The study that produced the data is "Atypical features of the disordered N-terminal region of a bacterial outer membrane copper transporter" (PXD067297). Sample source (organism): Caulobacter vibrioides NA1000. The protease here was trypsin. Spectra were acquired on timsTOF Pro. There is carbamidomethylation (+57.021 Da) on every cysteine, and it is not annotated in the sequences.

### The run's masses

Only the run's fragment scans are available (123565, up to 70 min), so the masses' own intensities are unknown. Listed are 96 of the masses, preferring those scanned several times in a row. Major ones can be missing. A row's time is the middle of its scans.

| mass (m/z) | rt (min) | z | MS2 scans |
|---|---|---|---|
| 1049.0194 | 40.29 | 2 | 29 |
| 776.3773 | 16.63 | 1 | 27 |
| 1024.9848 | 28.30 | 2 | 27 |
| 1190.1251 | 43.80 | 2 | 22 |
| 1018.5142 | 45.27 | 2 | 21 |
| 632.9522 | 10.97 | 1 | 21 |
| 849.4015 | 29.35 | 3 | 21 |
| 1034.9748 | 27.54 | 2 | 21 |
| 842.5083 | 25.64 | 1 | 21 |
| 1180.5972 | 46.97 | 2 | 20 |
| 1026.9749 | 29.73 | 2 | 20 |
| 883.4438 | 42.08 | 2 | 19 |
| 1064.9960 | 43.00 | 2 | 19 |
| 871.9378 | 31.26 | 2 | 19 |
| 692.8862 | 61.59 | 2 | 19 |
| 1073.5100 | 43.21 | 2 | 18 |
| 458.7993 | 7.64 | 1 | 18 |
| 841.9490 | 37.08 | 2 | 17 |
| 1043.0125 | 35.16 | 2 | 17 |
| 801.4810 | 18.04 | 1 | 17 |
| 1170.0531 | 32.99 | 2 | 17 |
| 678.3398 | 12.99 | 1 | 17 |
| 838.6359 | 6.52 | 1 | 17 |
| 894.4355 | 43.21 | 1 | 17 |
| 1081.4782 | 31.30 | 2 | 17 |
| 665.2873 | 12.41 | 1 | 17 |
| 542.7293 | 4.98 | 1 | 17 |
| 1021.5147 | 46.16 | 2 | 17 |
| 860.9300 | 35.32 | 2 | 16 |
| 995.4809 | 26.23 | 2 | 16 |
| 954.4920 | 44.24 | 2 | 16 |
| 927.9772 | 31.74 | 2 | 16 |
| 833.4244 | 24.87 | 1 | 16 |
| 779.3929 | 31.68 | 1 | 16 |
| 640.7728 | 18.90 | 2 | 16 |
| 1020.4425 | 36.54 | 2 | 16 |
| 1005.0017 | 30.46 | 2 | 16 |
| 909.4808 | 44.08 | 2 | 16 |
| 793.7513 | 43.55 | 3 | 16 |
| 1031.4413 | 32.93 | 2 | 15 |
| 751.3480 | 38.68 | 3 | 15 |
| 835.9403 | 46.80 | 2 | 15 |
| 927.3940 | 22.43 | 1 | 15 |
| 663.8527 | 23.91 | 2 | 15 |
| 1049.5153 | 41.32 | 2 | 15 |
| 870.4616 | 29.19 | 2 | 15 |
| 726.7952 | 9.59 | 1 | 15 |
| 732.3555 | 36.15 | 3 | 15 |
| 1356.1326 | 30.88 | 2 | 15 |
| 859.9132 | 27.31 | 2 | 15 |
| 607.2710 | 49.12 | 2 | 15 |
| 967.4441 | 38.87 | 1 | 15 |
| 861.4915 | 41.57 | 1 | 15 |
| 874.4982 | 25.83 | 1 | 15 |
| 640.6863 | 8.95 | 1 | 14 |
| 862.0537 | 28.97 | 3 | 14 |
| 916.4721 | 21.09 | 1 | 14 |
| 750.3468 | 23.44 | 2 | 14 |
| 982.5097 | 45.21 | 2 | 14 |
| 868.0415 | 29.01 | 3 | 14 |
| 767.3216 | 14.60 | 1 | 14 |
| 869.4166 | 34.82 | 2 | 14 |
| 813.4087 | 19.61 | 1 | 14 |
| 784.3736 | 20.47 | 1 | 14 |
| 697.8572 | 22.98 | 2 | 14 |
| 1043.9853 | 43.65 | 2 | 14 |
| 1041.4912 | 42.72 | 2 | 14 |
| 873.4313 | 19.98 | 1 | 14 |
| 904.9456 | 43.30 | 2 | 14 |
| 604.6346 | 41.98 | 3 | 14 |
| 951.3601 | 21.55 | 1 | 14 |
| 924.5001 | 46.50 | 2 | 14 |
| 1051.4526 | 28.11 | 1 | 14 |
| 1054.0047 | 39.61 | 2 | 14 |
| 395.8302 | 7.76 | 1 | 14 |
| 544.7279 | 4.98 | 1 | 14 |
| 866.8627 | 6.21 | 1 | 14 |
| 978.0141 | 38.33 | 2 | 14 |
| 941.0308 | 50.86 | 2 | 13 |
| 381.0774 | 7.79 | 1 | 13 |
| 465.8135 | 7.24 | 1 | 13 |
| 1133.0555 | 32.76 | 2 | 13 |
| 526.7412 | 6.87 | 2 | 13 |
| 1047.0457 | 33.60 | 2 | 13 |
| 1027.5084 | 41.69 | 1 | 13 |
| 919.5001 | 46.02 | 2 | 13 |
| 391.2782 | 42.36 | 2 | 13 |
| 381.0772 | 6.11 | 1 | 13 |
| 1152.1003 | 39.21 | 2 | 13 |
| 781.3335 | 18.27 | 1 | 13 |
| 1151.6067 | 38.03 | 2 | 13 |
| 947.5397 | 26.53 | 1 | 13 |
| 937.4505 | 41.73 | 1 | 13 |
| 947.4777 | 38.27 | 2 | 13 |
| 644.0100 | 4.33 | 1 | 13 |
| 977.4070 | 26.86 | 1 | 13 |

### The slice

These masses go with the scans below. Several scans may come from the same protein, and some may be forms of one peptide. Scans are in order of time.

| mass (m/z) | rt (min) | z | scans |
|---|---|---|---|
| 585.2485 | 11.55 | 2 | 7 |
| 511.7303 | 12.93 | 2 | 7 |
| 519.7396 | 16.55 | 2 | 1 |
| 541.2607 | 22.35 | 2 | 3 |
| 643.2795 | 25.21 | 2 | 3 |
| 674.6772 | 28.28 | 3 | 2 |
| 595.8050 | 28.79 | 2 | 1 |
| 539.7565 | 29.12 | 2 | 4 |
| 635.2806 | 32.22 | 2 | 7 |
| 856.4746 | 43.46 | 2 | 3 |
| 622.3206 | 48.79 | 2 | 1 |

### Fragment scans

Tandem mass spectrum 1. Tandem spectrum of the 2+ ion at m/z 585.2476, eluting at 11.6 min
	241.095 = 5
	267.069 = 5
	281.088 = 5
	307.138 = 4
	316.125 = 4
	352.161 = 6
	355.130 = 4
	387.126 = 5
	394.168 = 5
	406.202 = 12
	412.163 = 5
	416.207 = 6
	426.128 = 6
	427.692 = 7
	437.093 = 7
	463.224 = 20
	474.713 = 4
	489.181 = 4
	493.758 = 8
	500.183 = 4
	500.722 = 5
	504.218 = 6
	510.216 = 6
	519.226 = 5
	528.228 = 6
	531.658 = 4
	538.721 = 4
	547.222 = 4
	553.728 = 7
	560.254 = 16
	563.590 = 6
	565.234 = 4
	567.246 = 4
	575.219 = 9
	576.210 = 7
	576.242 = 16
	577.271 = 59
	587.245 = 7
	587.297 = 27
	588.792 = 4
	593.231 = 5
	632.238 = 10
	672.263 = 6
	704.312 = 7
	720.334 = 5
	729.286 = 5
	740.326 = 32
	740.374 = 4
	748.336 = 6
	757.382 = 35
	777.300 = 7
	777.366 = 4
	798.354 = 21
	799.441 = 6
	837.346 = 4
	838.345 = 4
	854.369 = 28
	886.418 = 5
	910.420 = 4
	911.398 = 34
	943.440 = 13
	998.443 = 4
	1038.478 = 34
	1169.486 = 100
Best hit: GGGSGGGYGGGSGSR - 99%
Protein: Keratin, type I cytoskeletal 9 (KRT9, P35527, Homo sapiens) (or a close relative), a common contaminant
Assignments:
	241.095 = 5 b4-H2O
	267.069 = 5 ?
	281.088 = 5 ?
	307.138 = 4 ?
	316.125 = 4 b5
	352.161 = 6 ?
	355.130 = 4 b6-H2O
	387.126 = 5 ?
	394.168 = 5 ?
	406.202 = 12 y4
	412.163 = 5 b7-H2O
	416.207 = 6 ?
	426.128 = 6 ?
	427.692 = 7 y10++
	437.093 = 7 ?
	463.224 = 20 y5
	474.713 = 4 ?
	489.181 = 4 ?
	493.758 = 8 ?
	500.183 = 4 ?
	500.722 = 5 ?
	504.218 = 6 ?
	510.216 = 6 ?
	519.226 = 5 y13-H2O++
	528.228 = 6 y13++
	531.658 = 4 ?
	538.721 = 4 ?
	547.222 = 4 ?
	553.728 = 7 ?
	560.254 = 16 ?
	563.590 = 6 ?
	565.234 = 4 a8
	567.246 = 4 ?
	575.219 = 9 b8-H2O
	576.210 = 7 ?
	576.242 = 16 precursor-H2O++
	577.271 = 59 y7
	587.245 = 7 ?
	587.297 = 27 ?
	588.792 = 4 ?
	593.231 = 5 b8
	632.238 = 10 b9-H2O
	672.263 = 6 ?
	704.312 = 7 ?
	720.334 = 5 ?
	729.286 = 5 ?
	740.326 = 32 y8
	740.374 = 4 ?
	748.336 = 6 ?
	757.382 = 35 ?
	777.300 = 7 ?
	777.366 = 4 ?
	798.354 = 21 ?
	799.441 = 6 ?
	837.346 = 4 y10-NH3
	838.345 = 4 y10-NH3 iso1
	854.369 = 28 y10
	886.418 = 5 ?
	910.420 = 4 ?
	911.398 = 34 y11
	943.440 = 13 ?
	998.443 = 4 y12
	1038.478 = 34 ?
	1169.486 = 100 precursor

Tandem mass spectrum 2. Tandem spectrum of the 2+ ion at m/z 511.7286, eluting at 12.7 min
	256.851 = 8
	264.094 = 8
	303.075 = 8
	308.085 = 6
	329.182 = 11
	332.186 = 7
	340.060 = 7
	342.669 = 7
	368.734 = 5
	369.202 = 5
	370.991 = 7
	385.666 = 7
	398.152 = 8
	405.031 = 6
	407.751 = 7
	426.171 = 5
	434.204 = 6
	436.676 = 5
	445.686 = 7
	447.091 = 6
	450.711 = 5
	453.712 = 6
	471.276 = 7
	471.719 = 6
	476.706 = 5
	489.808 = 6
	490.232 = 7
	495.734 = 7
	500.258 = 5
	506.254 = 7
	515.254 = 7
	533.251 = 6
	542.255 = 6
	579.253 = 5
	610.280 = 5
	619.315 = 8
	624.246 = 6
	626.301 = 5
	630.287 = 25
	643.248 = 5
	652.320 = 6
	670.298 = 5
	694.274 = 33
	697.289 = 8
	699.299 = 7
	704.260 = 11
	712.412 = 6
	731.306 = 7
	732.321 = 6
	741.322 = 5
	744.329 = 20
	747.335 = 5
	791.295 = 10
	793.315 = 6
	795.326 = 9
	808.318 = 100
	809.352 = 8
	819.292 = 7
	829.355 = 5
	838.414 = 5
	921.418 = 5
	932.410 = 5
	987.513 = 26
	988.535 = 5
Best hit: TLNDM[Oxidation]RQE - 99%
Protein: Keratin, type I cytoskeletal 9 (KRT9, P35527, Homo sapiens) (or a close relative), a common contaminant
Assignments:
	256.851 = 8 ?
	264.094 = 8 ?
	303.075 = 8 ?
	308.085 = 6 ?
	329.182 = 11 b3
	332.186 = 7 ?
	340.060 = 7 ?
	342.669 = 7 ?
	368.734 = 5 ?
	369.202 = 5 ?
	370.991 = 7 ?
	385.666 = 7 ?
	398.152 = 8 ?
	405.031 = 6 ?
	407.751 = 7 ?
	426.171 = 5 ?
	434.204 = 6 ?
	436.676 = 5 ?
	445.686 = 7 ?
	447.091 = 6 ?
	450.711 = 5 ?
	453.712 = 6 ?
	471.276 = 7 ?
	471.719 = 6 ?
	476.706 = 5 ?
	489.808 = 6 ?
	490.232 = 7 ?
	495.734 = 7 ?
	500.258 = 5 ?
	506.254 = 7 ?
	515.254 = 7 y4-CH4SO
	533.251 = 6 ?
	542.255 = 6 ?
	579.253 = 5 y4
	610.280 = 5 ?
	619.315 = 8 ?
	624.246 = 6 ?
	626.301 = 5 ?
	630.287 = 25 ?
	643.248 = 5 ?
	652.320 = 6 ?
	670.298 = 5 ?
	694.274 = 33 y5
	697.289 = 8 ?
	699.299 = 7 ?
	704.260 = 11 ?
	712.412 = 6 ?
	731.306 = 7 ?
	732.321 = 6 ?
	741.322 = 5 ?
	744.329 = 20 ?
	747.335 = 5 b6
	791.295 = 10 y6-NH3
	793.315 = 6 ?
	795.326 = 9 ?
	808.318 = 100 y6
	809.352 = 8 ?
	819.292 = 7 ?
	829.355 = 5 ?
	838.414 = 5 ?
	921.418 = 5 y7
	932.410 = 5 ?
	987.513 = 26 ?
	988.535 = 5 ?

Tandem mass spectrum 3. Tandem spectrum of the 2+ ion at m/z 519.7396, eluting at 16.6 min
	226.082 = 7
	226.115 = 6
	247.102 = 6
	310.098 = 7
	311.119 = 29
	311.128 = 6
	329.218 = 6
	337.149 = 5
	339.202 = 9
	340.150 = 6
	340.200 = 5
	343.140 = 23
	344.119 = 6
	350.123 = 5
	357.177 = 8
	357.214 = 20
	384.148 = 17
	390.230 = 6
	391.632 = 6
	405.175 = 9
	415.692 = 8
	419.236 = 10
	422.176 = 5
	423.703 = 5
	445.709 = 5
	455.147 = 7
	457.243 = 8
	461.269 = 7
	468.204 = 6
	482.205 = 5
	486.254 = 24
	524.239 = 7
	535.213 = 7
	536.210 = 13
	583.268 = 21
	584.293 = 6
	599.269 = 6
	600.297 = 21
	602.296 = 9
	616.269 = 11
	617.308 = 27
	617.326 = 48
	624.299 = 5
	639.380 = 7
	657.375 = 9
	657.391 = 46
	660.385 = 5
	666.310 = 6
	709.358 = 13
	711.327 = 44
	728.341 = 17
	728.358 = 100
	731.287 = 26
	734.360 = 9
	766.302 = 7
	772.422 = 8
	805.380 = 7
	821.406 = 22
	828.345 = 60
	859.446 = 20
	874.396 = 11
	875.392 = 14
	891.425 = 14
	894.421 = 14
Best hit: KDIENQYE - 95%
Protein: Keratin, type I cytoskeletal 9 (KRT9, P35527, Homo sapiens) (or a close relative), a common contaminant
Assignments:
	226.082 = 7 ?
	226.115 = 6 b2-H2O
	247.102 = 6 ?
	310.098 = 7 ?
	311.119 = 29 ?
	311.128 = 6 y2
	329.218 = 6 a3
	337.149 = 5 ?
	339.202 = 9 b3-H2O
	340.150 = 6 ?
	340.200 = 5 ?
	343.140 = 23 ?
	344.119 = 6 ?
	350.123 = 5 ?
	357.177 = 8 internal IEN
	357.214 = 20 b3
	384.148 = 17 ?
	390.230 = 6 ?
	391.632 = 6 ?
	405.175 = 9 ?
	415.692 = 8 ?
	419.236 = 10 ?
	422.176 = 5 ?
	423.703 = 5 ?
	445.709 = 5 ?
	455.147 = 7 ?
	457.243 = 8 ?
	461.269 = 7 ?
	468.204 = 6 ?
	482.205 = 5 ?
	486.254 = 24 b4
	524.239 = 7 ?
	535.213 = 7 y4-H2O
	536.210 = 13 ?
	583.268 = 21 b5-NH3
	584.293 = 6 ?
	599.269 = 6 ?
	600.297 = 21 b5
	602.296 = 9 ?
	616.269 = 11 ?
	617.308 = 27 ?
	617.326 = 48 ?
	624.299 = 5 ?
	639.380 = 7 ?
	657.375 = 9 ?
	657.391 = 46 ?
	660.385 = 5 ?
	666.310 = 6 ?
	709.358 = 13 ?
	711.327 = 44 b6-NH3
	728.341 = 17 ?
	728.358 = 100 b6
	731.287 = 26 ?
	734.360 = 9 ?
	766.302 = 7 ?
	772.422 = 8 ?
	805.380 = 7 ?
	821.406 = 22 ?
	828.345 = 60 ?
	859.446 = 20 ?
	874.396 = 11 b7-NH3
	875.392 = 14 ?
	891.425 = 14 b7
	894.421 = 14 ?

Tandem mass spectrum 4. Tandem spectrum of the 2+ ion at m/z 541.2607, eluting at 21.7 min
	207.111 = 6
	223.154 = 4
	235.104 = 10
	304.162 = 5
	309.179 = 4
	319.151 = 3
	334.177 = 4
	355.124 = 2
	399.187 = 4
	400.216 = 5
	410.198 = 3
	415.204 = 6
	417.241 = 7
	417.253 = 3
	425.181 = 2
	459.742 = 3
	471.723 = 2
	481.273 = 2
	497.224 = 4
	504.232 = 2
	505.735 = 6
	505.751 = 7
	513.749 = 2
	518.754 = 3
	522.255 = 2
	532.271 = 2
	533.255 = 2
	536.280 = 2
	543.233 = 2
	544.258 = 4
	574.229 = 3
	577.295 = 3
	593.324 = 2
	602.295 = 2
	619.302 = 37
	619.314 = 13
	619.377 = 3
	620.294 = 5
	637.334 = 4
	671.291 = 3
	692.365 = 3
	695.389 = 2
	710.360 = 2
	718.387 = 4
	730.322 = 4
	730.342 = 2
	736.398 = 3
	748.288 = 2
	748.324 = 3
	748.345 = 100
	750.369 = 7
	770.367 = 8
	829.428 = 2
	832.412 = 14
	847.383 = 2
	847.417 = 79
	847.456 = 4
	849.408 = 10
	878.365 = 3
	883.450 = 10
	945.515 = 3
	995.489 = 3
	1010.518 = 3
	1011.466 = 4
Best hit: AYVESDLER - 99%
Protein: Isoprenyl transferase (uppS, Q9A707)
Assignments:
	207.111 = 6 a2
	223.154 = 4 ?
	235.104 = 10 b2
	304.162 = 5 y2
	309.179 = 4 ?
	319.151 = 3 ?
	334.177 = 4 b3
	355.124 = 2 ?
	399.187 = 4 ?
	400.216 = 5 y3-NH3
	410.198 = 3 ?
	415.204 = 6 y7-H2O++
	417.241 = 7 y3
	417.253 = 3 ?
	425.181 = 2 ?
	459.742 = 3 ?
	471.723 = 2 ?
	481.273 = 2 ?
	497.224 = 4 y8-NH3++
	504.232 = 2 ?
	505.735 = 6 ?
	505.751 = 7 y8++
	513.749 = 2 ?
	518.754 = 3 ?
	522.255 = 2 ?
	532.271 = 2 y4
	533.255 = 2 ?
	536.280 = 2 ?
	543.233 = 2 ?
	544.258 = 4 ?
	574.229 = 3 ?
	577.295 = 3 ?
	593.324 = 2 ?
	602.295 = 2 ?
	619.302 = 37 y5
	619.314 = 13 ?
	619.377 = 3 ?
	620.294 = 5 ?
	637.334 = 4 ?
	671.291 = 3 ?
	692.365 = 3 ?
	695.389 = 2 ?
	710.360 = 2 ?
	718.387 = 4 ?
	730.322 = 4 ?
	730.342 = 2 y6-H2O
	736.398 = 3 ?
	748.288 = 2 ?
	748.324 = 3 ?
	748.345 = 100 y6
	750.369 = 7 ?
	770.367 = 8 ?
	829.428 = 2 ?
	832.412 = 14 ?
	847.383 = 2 ?
	847.417 = 79 y7
	847.456 = 4 ?
	849.408 = 10 ?
	878.365 = 3 ?
	883.450 = 10 ?
	945.515 = 3 ?
	995.489 = 3 ?
	1010.518 = 3 ?
	1011.466 = 4 ?

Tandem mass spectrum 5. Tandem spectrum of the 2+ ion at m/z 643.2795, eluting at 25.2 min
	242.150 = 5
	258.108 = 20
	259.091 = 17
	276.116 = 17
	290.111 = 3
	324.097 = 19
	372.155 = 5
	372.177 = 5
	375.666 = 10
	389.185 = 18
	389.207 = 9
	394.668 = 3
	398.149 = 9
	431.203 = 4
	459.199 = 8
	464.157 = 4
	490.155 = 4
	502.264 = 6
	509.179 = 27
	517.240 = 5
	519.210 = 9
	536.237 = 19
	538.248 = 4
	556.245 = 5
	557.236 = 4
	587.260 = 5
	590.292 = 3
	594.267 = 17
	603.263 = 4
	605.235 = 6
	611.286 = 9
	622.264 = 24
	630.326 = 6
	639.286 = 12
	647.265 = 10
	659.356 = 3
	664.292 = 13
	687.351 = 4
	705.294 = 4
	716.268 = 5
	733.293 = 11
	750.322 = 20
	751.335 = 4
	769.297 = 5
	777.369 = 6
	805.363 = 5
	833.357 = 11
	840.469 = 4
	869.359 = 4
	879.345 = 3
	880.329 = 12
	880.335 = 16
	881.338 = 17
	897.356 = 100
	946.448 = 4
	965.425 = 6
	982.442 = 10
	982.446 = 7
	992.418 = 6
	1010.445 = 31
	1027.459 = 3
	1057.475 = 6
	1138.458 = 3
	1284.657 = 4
Best hit: YCGQLQM[Oxidation]IQE - 99%
Protein: Keratin, type I cytoskeletal 9 (KRT9, P35527, Homo sapiens) (or a close relative), a common contaminant
Assignments:
	242.150 = 5 internal QL
	258.108 = 20 y2-H2O
	259.091 = 17 y2-NH3
	276.116 = 17 y2
	290.111 = 3 ?
	324.097 = 19 b2
	372.155 = 5 ?
	372.177 = 5 y3-NH3
	375.666 = 10 ?
	389.185 = 18 internal LQM[Oxidation]
	389.207 = 9 y3
	394.668 = 3 ?
	398.149 = 9 ?
	431.203 = 4 ?
	459.199 = 8 internal CGQL
	464.157 = 4 ?
	490.155 = 4 ?
	502.264 = 6 internal LQM[Oxidation]I
	509.179 = 27 b4
	517.240 = 5 internal QLQM[Oxidation]
	519.210 = 9 y4-NH3
	536.237 = 19 y4
	538.248 = 4 ?
	556.245 = 5 ?
	557.236 = 4 ?
	587.260 = 5 ?
	590.292 = 3 ?
	594.267 = 17 a5
	603.263 = 4 ?
	605.235 = 6 b5-NH3
	611.286 = 9 ?
	622.264 = 24 b5
	630.326 = 6 ?
	639.286 = 12 ?
	647.265 = 10 y5-NH3
	659.356 = 3 ?
	664.292 = 13 y5
	687.351 = 4 ?
	705.294 = 4 ?
	716.268 = 5 ?
	733.293 = 11 b6-NH3
	750.322 = 20 b6
	751.335 = 4 ?
	769.297 = 5 ?
	777.369 = 6 y6
	805.363 = 5 ?
	833.357 = 11 b7-CH4SO
	840.469 = 4 ?
	869.359 = 4 a7
	879.345 = 3 b7-H2O
	880.329 = 12 ?
	880.335 = 16 b7-NH3
	881.338 = 17 b7-NH3 iso1
	897.356 = 100 b7
	946.448 = 4 b8-CH4SO
	965.425 = 6 ?
	982.442 = 10 ?
	982.446 = 7 a8
	992.418 = 6 b8-H2O
	1010.445 = 31 b8
	1027.459 = 3 ?
	1057.475 = 6 ?
	1138.458 = 3 ?
	1284.657 = 4 ?

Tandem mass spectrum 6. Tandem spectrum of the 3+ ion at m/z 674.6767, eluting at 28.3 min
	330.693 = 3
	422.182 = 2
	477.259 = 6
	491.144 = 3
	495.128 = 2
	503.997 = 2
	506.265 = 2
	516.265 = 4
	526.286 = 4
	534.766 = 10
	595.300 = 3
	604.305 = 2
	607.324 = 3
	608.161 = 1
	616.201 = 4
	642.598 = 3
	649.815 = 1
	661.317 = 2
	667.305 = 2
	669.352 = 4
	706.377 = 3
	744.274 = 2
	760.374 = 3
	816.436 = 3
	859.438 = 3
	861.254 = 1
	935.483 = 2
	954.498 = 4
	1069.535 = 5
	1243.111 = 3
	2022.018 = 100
Best hit: none found

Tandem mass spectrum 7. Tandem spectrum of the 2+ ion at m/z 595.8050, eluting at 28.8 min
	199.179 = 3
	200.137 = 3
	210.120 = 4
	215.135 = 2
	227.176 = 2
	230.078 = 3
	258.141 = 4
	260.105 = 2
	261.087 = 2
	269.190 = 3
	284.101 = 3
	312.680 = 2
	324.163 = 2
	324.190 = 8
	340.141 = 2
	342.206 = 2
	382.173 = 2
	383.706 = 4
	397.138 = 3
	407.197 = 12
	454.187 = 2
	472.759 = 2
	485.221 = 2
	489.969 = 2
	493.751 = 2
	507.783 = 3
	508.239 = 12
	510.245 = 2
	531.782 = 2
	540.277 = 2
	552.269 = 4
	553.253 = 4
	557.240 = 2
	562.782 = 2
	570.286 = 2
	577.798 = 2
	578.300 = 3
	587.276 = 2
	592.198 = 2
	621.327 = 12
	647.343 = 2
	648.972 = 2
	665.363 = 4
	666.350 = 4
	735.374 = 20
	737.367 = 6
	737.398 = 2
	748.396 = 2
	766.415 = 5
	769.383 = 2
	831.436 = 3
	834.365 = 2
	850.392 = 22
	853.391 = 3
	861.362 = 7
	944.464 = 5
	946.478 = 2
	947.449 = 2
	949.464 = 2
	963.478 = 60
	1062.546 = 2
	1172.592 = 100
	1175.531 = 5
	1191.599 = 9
Best hit: QVLDNLTMEK - 99%
Protein: Keratin, type I cytoskeletal 9 (KRT9, P35527, Homo sapiens) (or a close relative), a common contaminant
Assignments:
	199.179 = 3 ?
	200.137 = 3 a2
	210.120 = 4 b2-H2O
	215.135 = 2 ?
	227.176 = 2 ?
	230.078 = 3 internal DN
	258.141 = 4 y2-H2O
	260.105 = 2 ?
	261.087 = 2 ?
	269.190 = 3 ?
	284.101 = 3 ?
	312.680 = 2 ?
	324.163 = 2 ?
	324.190 = 8 b3-NH3
	340.141 = 2 ?
	342.206 = 2 ?
	382.173 = 2 ?
	383.706 = 4 ?
	397.138 = 3 ?
	407.197 = 12 y3
	454.187 = 2 ?
	472.759 = 2 ?
	485.221 = 2 ?
	489.969 = 2 ?
	493.751 = 2 ?
	507.783 = 3 ?
	508.239 = 12 y4
	510.245 = 2 ?
	531.782 = 2 y9++
	540.277 = 2 ?
	552.269 = 4 b5-H2O
	553.253 = 4 b5-NH3
	557.240 = 2 ?
	562.782 = 2 ?
	570.286 = 2 b5
	577.798 = 2 ?
	578.300 = 3 ?
	587.276 = 2 ?
	592.198 = 2 ?
	621.327 = 12 y5
	647.343 = 2 ?
	648.972 = 2 ?
	665.363 = 4 b6-H2O
	666.350 = 4 b6-NH3
	735.374 = 20 y6
	737.367 = 6 ?
	737.398 = 2 ?
	748.396 = 2 ?
	766.415 = 5 b7-H2O
	769.383 = 2 ?
	831.436 = 3 ?
	834.365 = 2 ?
	850.392 = 22 y7
	853.391 = 3 ?
	861.362 = 7 ?
	944.464 = 5 ?
	946.478 = 2 ?
	947.449 = 2 ?
	949.464 = 2 ?
	963.478 = 60 y8
	1062.546 = 2 y9
	1172.592 = 100 ?
	1175.531 = 5 ?
	1191.599 = 9 ?

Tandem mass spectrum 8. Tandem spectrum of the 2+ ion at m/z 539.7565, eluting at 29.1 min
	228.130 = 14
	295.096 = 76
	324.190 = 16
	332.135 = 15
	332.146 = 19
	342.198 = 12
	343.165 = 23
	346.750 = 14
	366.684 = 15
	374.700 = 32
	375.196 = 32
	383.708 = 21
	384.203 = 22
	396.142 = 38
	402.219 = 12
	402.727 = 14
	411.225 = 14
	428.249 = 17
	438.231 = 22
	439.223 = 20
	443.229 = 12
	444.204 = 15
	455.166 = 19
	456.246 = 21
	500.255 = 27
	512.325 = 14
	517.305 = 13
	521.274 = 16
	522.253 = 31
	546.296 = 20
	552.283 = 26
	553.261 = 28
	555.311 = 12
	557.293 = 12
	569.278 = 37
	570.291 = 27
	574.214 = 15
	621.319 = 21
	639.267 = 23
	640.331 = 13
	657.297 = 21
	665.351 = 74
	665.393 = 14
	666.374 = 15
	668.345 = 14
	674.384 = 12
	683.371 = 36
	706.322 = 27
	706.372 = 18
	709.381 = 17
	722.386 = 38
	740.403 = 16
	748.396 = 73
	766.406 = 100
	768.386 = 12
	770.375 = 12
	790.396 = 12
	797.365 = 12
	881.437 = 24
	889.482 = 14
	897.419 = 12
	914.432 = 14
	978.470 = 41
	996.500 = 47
Compared with scan 7, this peptide measures about 112.10 Da lighter. The peaks in common include scan 7's b5. Shifted by that mass: scan 7's y3 to 295.096 (y2 here), y4 to 396.142 (y3 here).
Best hit: QVLDNLTM[Oxidation]E - 99%
Protein: Keratin, type I cytoskeletal 9 (KRT9, P35527, Homo sapiens) (or a close relative), a common contaminant
Assignments:
	228.130 = 14 ?
	295.096 = 76 y2
	324.190 = 16 b3-NH3
	332.135 = 15 ?
	332.146 = 19 y3-CH4SO
	342.198 = 12 ?
	343.165 = 23 ?
	346.750 = 14 ?
	366.684 = 15 ?
	374.700 = 32 ?
	375.196 = 32 ?
	383.708 = 21 ?
	384.203 = 22 ?
	396.142 = 38 y3
	402.219 = 12 ?
	402.727 = 14 ?
	411.225 = 14 ?
	428.249 = 17 a4
	438.231 = 22 b4-H2O
	439.223 = 20 b4-NH3
	443.229 = 12 ?
	444.204 = 15 ?
	455.166 = 19 ?
	456.246 = 21 b4
	500.255 = 27 ?
	512.325 = 14 ?
	517.305 = 13 ?
	521.274 = 16 ?
	522.253 = 31 ?
	546.296 = 20 ?
	552.283 = 26 b5-H2O
	553.261 = 28 b5-NH3
	555.311 = 12 ?
	557.293 = 12 ?
	569.278 = 37 ?
	570.291 = 27 b5
	574.214 = 15 ?
	621.319 = 21 ?
	639.267 = 23 ?
	640.331 = 13 ?
	657.297 = 21 ?
	665.351 = 74 b6-H2O
	665.393 = 14 ?
	666.374 = 15 ?
	668.345 = 14 ?
	674.384 = 12 ?
	683.371 = 36 b6
	706.322 = 27 ?
	706.372 = 18 ?
	709.381 = 17 ?
	722.386 = 38 ?
	740.403 = 16 ?
	748.396 = 73 ?
	766.406 = 100 b7-H2O
	768.386 = 12 ?
	770.375 = 12 ?
	790.396 = 12 ?
	797.365 = 12 ?
	881.437 = 24 ?
	889.482 = 14 ?
	897.419 = 12 ?
	914.432 = 14 b8-NH3
	978.470 = 41 ?
	996.500 = 47 ?

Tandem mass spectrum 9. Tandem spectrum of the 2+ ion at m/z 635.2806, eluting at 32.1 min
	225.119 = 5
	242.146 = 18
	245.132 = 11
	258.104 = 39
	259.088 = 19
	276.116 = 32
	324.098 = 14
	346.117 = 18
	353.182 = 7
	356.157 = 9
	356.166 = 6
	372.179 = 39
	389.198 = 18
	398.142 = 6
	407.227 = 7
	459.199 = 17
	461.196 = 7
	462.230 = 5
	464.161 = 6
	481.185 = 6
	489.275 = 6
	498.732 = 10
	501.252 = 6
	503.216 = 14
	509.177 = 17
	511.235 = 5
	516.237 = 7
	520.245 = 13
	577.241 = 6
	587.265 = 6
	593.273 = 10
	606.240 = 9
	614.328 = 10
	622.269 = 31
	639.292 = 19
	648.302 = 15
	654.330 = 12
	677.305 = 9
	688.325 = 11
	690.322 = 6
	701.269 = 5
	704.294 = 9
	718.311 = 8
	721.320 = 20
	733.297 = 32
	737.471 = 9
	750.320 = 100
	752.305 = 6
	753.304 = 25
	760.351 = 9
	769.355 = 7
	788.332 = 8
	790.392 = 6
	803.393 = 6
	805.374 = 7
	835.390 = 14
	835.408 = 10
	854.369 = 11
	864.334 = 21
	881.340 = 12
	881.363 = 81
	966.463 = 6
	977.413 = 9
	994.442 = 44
Compared with scan 5, this peptide measures about 16.00 Da lighter. The peaks in common include scan 5's b2, b4, b5, b6, y2 and y3. Shifted by that mass: that scan's b7 to 881.363, b8 to 994.442, y4 to 520.245, y5 to 648.302.
Best hit: YCGQLQMIQE - 99%
Protein: Keratin, type I cytoskeletal 9 (KRT9, P35527, Homo sapiens) (or a close relative), a common contaminant
Assignments:
	225.119 = 5 ?
	242.146 = 18 ?
	245.132 = 11 internal MI
	258.104 = 39 y2-H2O
	259.088 = 19 y2-NH3
	276.116 = 32 y2
	324.098 = 14 b2
	346.117 = 18 internal CGQ
	353.182 = 7 ?
	356.157 = 9 ?
	356.166 = 6 ?
	372.179 = 39 y3-NH3
	389.198 = 18 y3
	398.142 = 6 ?
	407.227 = 7 ?
	459.199 = 17 internal CGQL
	461.196 = 7 ?
	462.230 = 5 ?
	464.161 = 6 ?
	481.185 = 6 a4
	489.275 = 6 ?
	498.732 = 10 ?
	501.252 = 6 ?
	503.216 = 14 y4-NH3
	509.177 = 17 b4
	511.235 = 5 ?
	516.237 = 7 ?
	520.245 = 13 y4
	577.241 = 6 ?
	587.265 = 6 ?
	593.273 = 10 ?
	606.240 = 9 ?
	614.328 = 10 ?
	622.269 = 31 b5
	639.292 = 19 ?
	648.302 = 15 y5
	654.330 = 12 ?
	677.305 = 9 ?
	688.325 = 11 ?
	690.322 = 6 ?
	701.269 = 5 ?
	704.294 = 9 ?
	718.311 = 8 ?
	721.320 = 20 ?
	733.297 = 32 b6-NH3
	737.471 = 9 ?
	750.320 = 100 b6
	752.305 = 6 ?
	753.304 = 25 ?
	760.351 = 9 ?
	769.355 = 7 ?
	788.332 = 8 ?
	790.392 = 6 ?
	803.393 = 6 ?
	805.374 = 7 ?
	835.390 = 14 ?
	835.408 = 10 ?
	854.369 = 11 ?
	864.334 = 21 b7-NH3
	881.340 = 12 ?
	881.363 = 81 b7
	966.463 = 6 ?
	977.413 = 9 b8-NH3
	994.442 = 44 b8

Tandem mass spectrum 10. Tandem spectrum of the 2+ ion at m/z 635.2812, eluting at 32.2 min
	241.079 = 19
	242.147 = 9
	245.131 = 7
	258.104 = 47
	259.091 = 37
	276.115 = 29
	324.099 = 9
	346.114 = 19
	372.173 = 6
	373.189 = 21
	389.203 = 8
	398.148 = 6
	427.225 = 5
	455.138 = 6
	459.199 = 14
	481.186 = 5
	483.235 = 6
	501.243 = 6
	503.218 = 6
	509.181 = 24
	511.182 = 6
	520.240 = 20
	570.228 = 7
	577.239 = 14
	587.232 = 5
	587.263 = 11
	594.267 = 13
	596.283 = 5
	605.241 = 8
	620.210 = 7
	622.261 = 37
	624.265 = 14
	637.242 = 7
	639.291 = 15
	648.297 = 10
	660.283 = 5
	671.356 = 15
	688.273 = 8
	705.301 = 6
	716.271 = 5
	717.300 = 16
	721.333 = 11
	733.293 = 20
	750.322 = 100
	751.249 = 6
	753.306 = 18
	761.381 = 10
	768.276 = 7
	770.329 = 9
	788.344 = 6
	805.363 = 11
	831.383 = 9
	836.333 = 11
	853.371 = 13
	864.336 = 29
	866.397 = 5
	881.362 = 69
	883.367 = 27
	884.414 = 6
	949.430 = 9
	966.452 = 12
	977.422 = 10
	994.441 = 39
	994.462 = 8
Same precursor as scan 9 and at about the same time. Shared peaks include scan 9's b5, b6, b7, b8, y2, y3, y4 and y5.
Best hit: YCGQLQMIQE - 99%
Protein: Keratin, type I cytoskeletal 9 (KRT9, P35527, Homo sapiens) (or a close relative), a common contaminant
Assignments:
	241.079 = 19 ?
	242.147 = 9 internal QL
	245.131 = 7 internal MI
	258.104 = 47 y2-H2O
	259.091 = 37 y2-NH3
	276.115 = 29 y2
	324.099 = 9 b2
	346.114 = 19 internal CGQ
	372.173 = 6 y3-NH3
	373.189 = 21 internal LQM
	389.203 = 8 y3
	398.148 = 6 ?
	427.225 = 5 internal GQLQ
	455.138 = 6 ?
	459.199 = 14 internal CGQL
	481.186 = 5 a4
	483.235 = 6 ?
	501.243 = 6 internal QLQM
	503.218 = 6 y4-NH3
	509.181 = 24 b4
	511.182 = 6 ?
	520.240 = 20 y4
	570.228 = 7 ?
	577.239 = 14 ?
	587.232 = 5 ?
	587.263 = 11 ?
	594.267 = 13 a5
	596.283 = 5 ?
	605.241 = 8 ?
	620.210 = 7 ?
	622.261 = 37 b5
	624.265 = 14 ?
	637.242 = 7 ?
	639.291 = 15 ?
	648.297 = 10 y5
	660.283 = 5 ?
	671.356 = 15 ?
	688.273 = 8 ?
	705.301 = 6 ?
	716.271 = 5 ?
	717.300 = 16 ?
	721.333 = 11 ?
	733.293 = 20 b6-NH3
	750.322 = 100 b6
	751.249 = 6 ?
	753.306 = 18 ?
	761.381 = 10 y6
	768.276 = 7 ?
	770.329 = 9 ?
	788.344 = 6 ?
	805.363 = 11 ?
	831.383 = 9 ?
	836.333 = 11 ?
	853.371 = 13 ?
	864.336 = 29 b7-NH3
	866.397 = 5 ?
	881.362 = 69 b7
	883.367 = 27 ?
	884.414 = 6 ?
	949.430 = 9 ?
	966.452 = 12 a8
	977.422 = 10 b8-NH3
	994.441 = 39 b8
	994.462 = 8 ?

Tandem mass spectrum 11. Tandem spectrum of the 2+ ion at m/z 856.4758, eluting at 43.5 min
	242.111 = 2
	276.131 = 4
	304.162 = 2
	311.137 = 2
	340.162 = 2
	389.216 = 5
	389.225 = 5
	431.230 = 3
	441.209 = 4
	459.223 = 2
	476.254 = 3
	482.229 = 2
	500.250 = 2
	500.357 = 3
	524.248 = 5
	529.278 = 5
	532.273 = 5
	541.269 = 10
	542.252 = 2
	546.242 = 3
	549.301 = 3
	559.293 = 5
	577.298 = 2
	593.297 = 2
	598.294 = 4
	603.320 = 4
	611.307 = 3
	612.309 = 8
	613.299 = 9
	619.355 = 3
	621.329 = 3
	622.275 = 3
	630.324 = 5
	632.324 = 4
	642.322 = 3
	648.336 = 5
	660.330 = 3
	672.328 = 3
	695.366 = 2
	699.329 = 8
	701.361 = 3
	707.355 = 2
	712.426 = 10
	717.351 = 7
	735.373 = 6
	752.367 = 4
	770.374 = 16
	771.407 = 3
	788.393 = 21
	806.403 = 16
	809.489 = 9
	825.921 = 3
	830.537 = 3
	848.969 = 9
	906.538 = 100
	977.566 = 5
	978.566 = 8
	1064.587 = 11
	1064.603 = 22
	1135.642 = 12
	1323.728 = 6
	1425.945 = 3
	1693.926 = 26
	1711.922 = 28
Best hit: QFLSTASAPPPDLIVR - 99%
Protein: Isoprenyl transferase (uppS, Q9A707)
Assignments:
	242.111 = 2 ?
	276.131 = 4 b2
	304.162 = 2 ?
	311.137 = 2 ?
	340.162 = 2 ?
	389.216 = 5 b3
	389.225 = 5 ?
	431.230 = 3 ?
	441.209 = 4 ?
	459.223 = 2 b4-NH3
	476.254 = 3 b4
	482.229 = 2 ?
	500.250 = 2 ?
	500.357 = 3 y4
	524.248 = 5 ?
	529.278 = 5 ?
	532.273 = 5 ?
	541.269 = 10 ?
	542.252 = 2 ?
	546.242 = 3 ?
	549.301 = 3 a5
	559.293 = 5 b5-H2O
	577.298 = 2 b5
	593.297 = 2 ?
	598.294 = 4 ?
	603.320 = 4 ?
	611.307 = 3 ?
	612.309 = 8 ?
	613.299 = 9 ?
	619.355 = 3 ?
	621.329 = 3 ?
	622.275 = 3 ?
	630.324 = 5 b6-H2O
	632.324 = 4 ?
	642.322 = 3 ?
	648.336 = 5 b6
	660.330 = 3 ?
	672.328 = 3 ?
	695.366 = 2 ?
	699.329 = 8 ?
	701.361 = 3 ?
	707.355 = 2 ?
	712.426 = 10 y6
	717.351 = 7 b7-H2O
	735.373 = 6 b7
	752.367 = 4 ?
	770.374 = 16 ?
	771.407 = 3 ?
	788.393 = 21 b8-H2O
	806.403 = 16 b8
	809.489 = 9 y7
	825.921 = 3 ?
	830.537 = 3 ?
	848.969 = 9 ?
	906.538 = 100 y8
	977.566 = 5 y9
	978.566 = 8 ?
	1064.587 = 11 ?
	1064.603 = 22 y10
	1135.642 = 12 y11
	1323.728 = 6 y13
	1425.945 = 3 ?
	1693.926 = 26 ?
	1711.922 = 28 ?

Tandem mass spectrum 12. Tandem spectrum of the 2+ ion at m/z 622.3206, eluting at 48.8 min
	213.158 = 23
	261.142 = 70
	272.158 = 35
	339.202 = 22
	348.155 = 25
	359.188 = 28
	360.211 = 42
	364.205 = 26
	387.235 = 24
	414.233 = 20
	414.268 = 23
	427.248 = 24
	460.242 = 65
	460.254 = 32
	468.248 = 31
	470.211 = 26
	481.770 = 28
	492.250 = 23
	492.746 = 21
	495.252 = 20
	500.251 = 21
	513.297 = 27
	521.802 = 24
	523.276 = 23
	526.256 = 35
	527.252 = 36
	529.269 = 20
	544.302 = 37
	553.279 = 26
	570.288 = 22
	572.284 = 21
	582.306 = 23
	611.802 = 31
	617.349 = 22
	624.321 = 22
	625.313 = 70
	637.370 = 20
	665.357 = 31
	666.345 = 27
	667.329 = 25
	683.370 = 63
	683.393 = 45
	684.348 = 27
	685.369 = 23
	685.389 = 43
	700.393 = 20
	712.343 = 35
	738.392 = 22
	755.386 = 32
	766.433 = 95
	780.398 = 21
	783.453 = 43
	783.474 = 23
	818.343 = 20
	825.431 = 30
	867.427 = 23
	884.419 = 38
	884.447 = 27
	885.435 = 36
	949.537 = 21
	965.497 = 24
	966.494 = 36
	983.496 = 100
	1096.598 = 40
Best hit: TGLSPDIAEVIE - 99%
Protein: Isoprenyl transferase (uppS, Q9A707)
Assignments:
	213.158 = 23 ?
	261.142 = 70 y2
	272.158 = 35 b3
	339.202 = 22 ?
	348.155 = 25 ?
	359.188 = 28 b4
	360.211 = 42 y3
	364.205 = 26 ?
	387.235 = 24 ?
	414.233 = 20 ?
	414.268 = 23 ?
	427.248 = 24 ?
	460.242 = 65 ?
	460.254 = 32 ?
	468.248 = 31 ?
	470.211 = 26 ?
	481.770 = 28 ?
	492.250 = 23 ?
	492.746 = 21 ?
	495.252 = 20 ?
	500.251 = 21 ?
	513.297 = 27 ?
	521.802 = 24 ?
	523.276 = 23 ?
	526.256 = 35 ?
	527.252 = 36 ?
	529.269 = 20 ?
	544.302 = 37 ?
	553.279 = 26 ?
	570.288 = 22 ?
	572.284 = 21 ?
	582.306 = 23 ?
	611.802 = 31 ?
	617.349 = 22 ?
	624.321 = 22 ?
	625.313 = 70 internal PDIAEV
	637.370 = 20 ?
	665.357 = 31 ?
	666.345 = 27 b7-H2O
	667.329 = 25 ?
	683.370 = 63 ?
	683.393 = 45 ?
	684.348 = 27 b7
	685.369 = 23 ?
	685.389 = 43 ?
	700.393 = 20 ?
	712.343 = 35 ?
	738.392 = 22 ?
	755.386 = 32 b8
	766.433 = 95 ?
	780.398 = 21 ?
	783.453 = 43 ?
	783.474 = 23 ?
	818.343 = 20 ?
	825.431 = 30 ?
	867.427 = 23 y8-H2O
	884.419 = 38 b9
	884.447 = 27 ?
	885.435 = 36 y8
	949.537 = 21 ?
	965.497 = 24 b10-H2O
	966.494 = 36 ?
	983.496 = 100 b10
	1096.598 = 40 ?

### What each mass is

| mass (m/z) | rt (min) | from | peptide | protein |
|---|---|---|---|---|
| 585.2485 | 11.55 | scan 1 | GGGSGGGYGGGSGSR | KRT9 of Homo sapiens (or a close relative), a contaminant |
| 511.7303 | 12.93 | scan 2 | TLNDM[Oxidation]RQE | KRT9 of Homo sapiens (or a close relative), a contaminant |
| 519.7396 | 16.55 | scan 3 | KDIENQYE | KRT9 of Homo sapiens (or a close relative), a contaminant |
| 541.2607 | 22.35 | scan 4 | AYVESDLER | uppS |
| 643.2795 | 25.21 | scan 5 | YCGQLQM[Oxidation]IQE | KRT9 of Homo sapiens (or a close relative), a contaminant |
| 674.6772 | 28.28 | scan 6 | unlabelled | - |
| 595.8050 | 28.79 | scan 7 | QVLDNLTMEK | KRT9 of Homo sapiens (or a close relative), a contaminant |
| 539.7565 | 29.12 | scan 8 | QVLDNLTM[Oxidation]E | KRT9 of Homo sapiens (or a close relative), a contaminant |
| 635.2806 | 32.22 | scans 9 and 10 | YCGQLQMIQE | KRT9 of Homo sapiens (or a close relative), a contaminant |
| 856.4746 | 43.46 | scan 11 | QFLSTASAPPPDLIVR | uppS |
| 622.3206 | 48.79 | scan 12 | TGLSPDIAEVIE | uppS |

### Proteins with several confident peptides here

- Scans 1, 2, 3, 5, 7, 8, 9 and 10: 6 peptides of Keratin, type I cytoskeletal 9 (KRT9, P35527, Homo sapiens), a common contaminant. These scans cover residues 262-271, 322-329, 339-346, 405-414 and 499-513 of its 623 residues.
- Scans 4, 11 and 12: 3 peptides of Isoprenyl transferase (uppS, Q9A707). These scans cover residues 95-103, 118-129 and 183-198 of its 259 residues.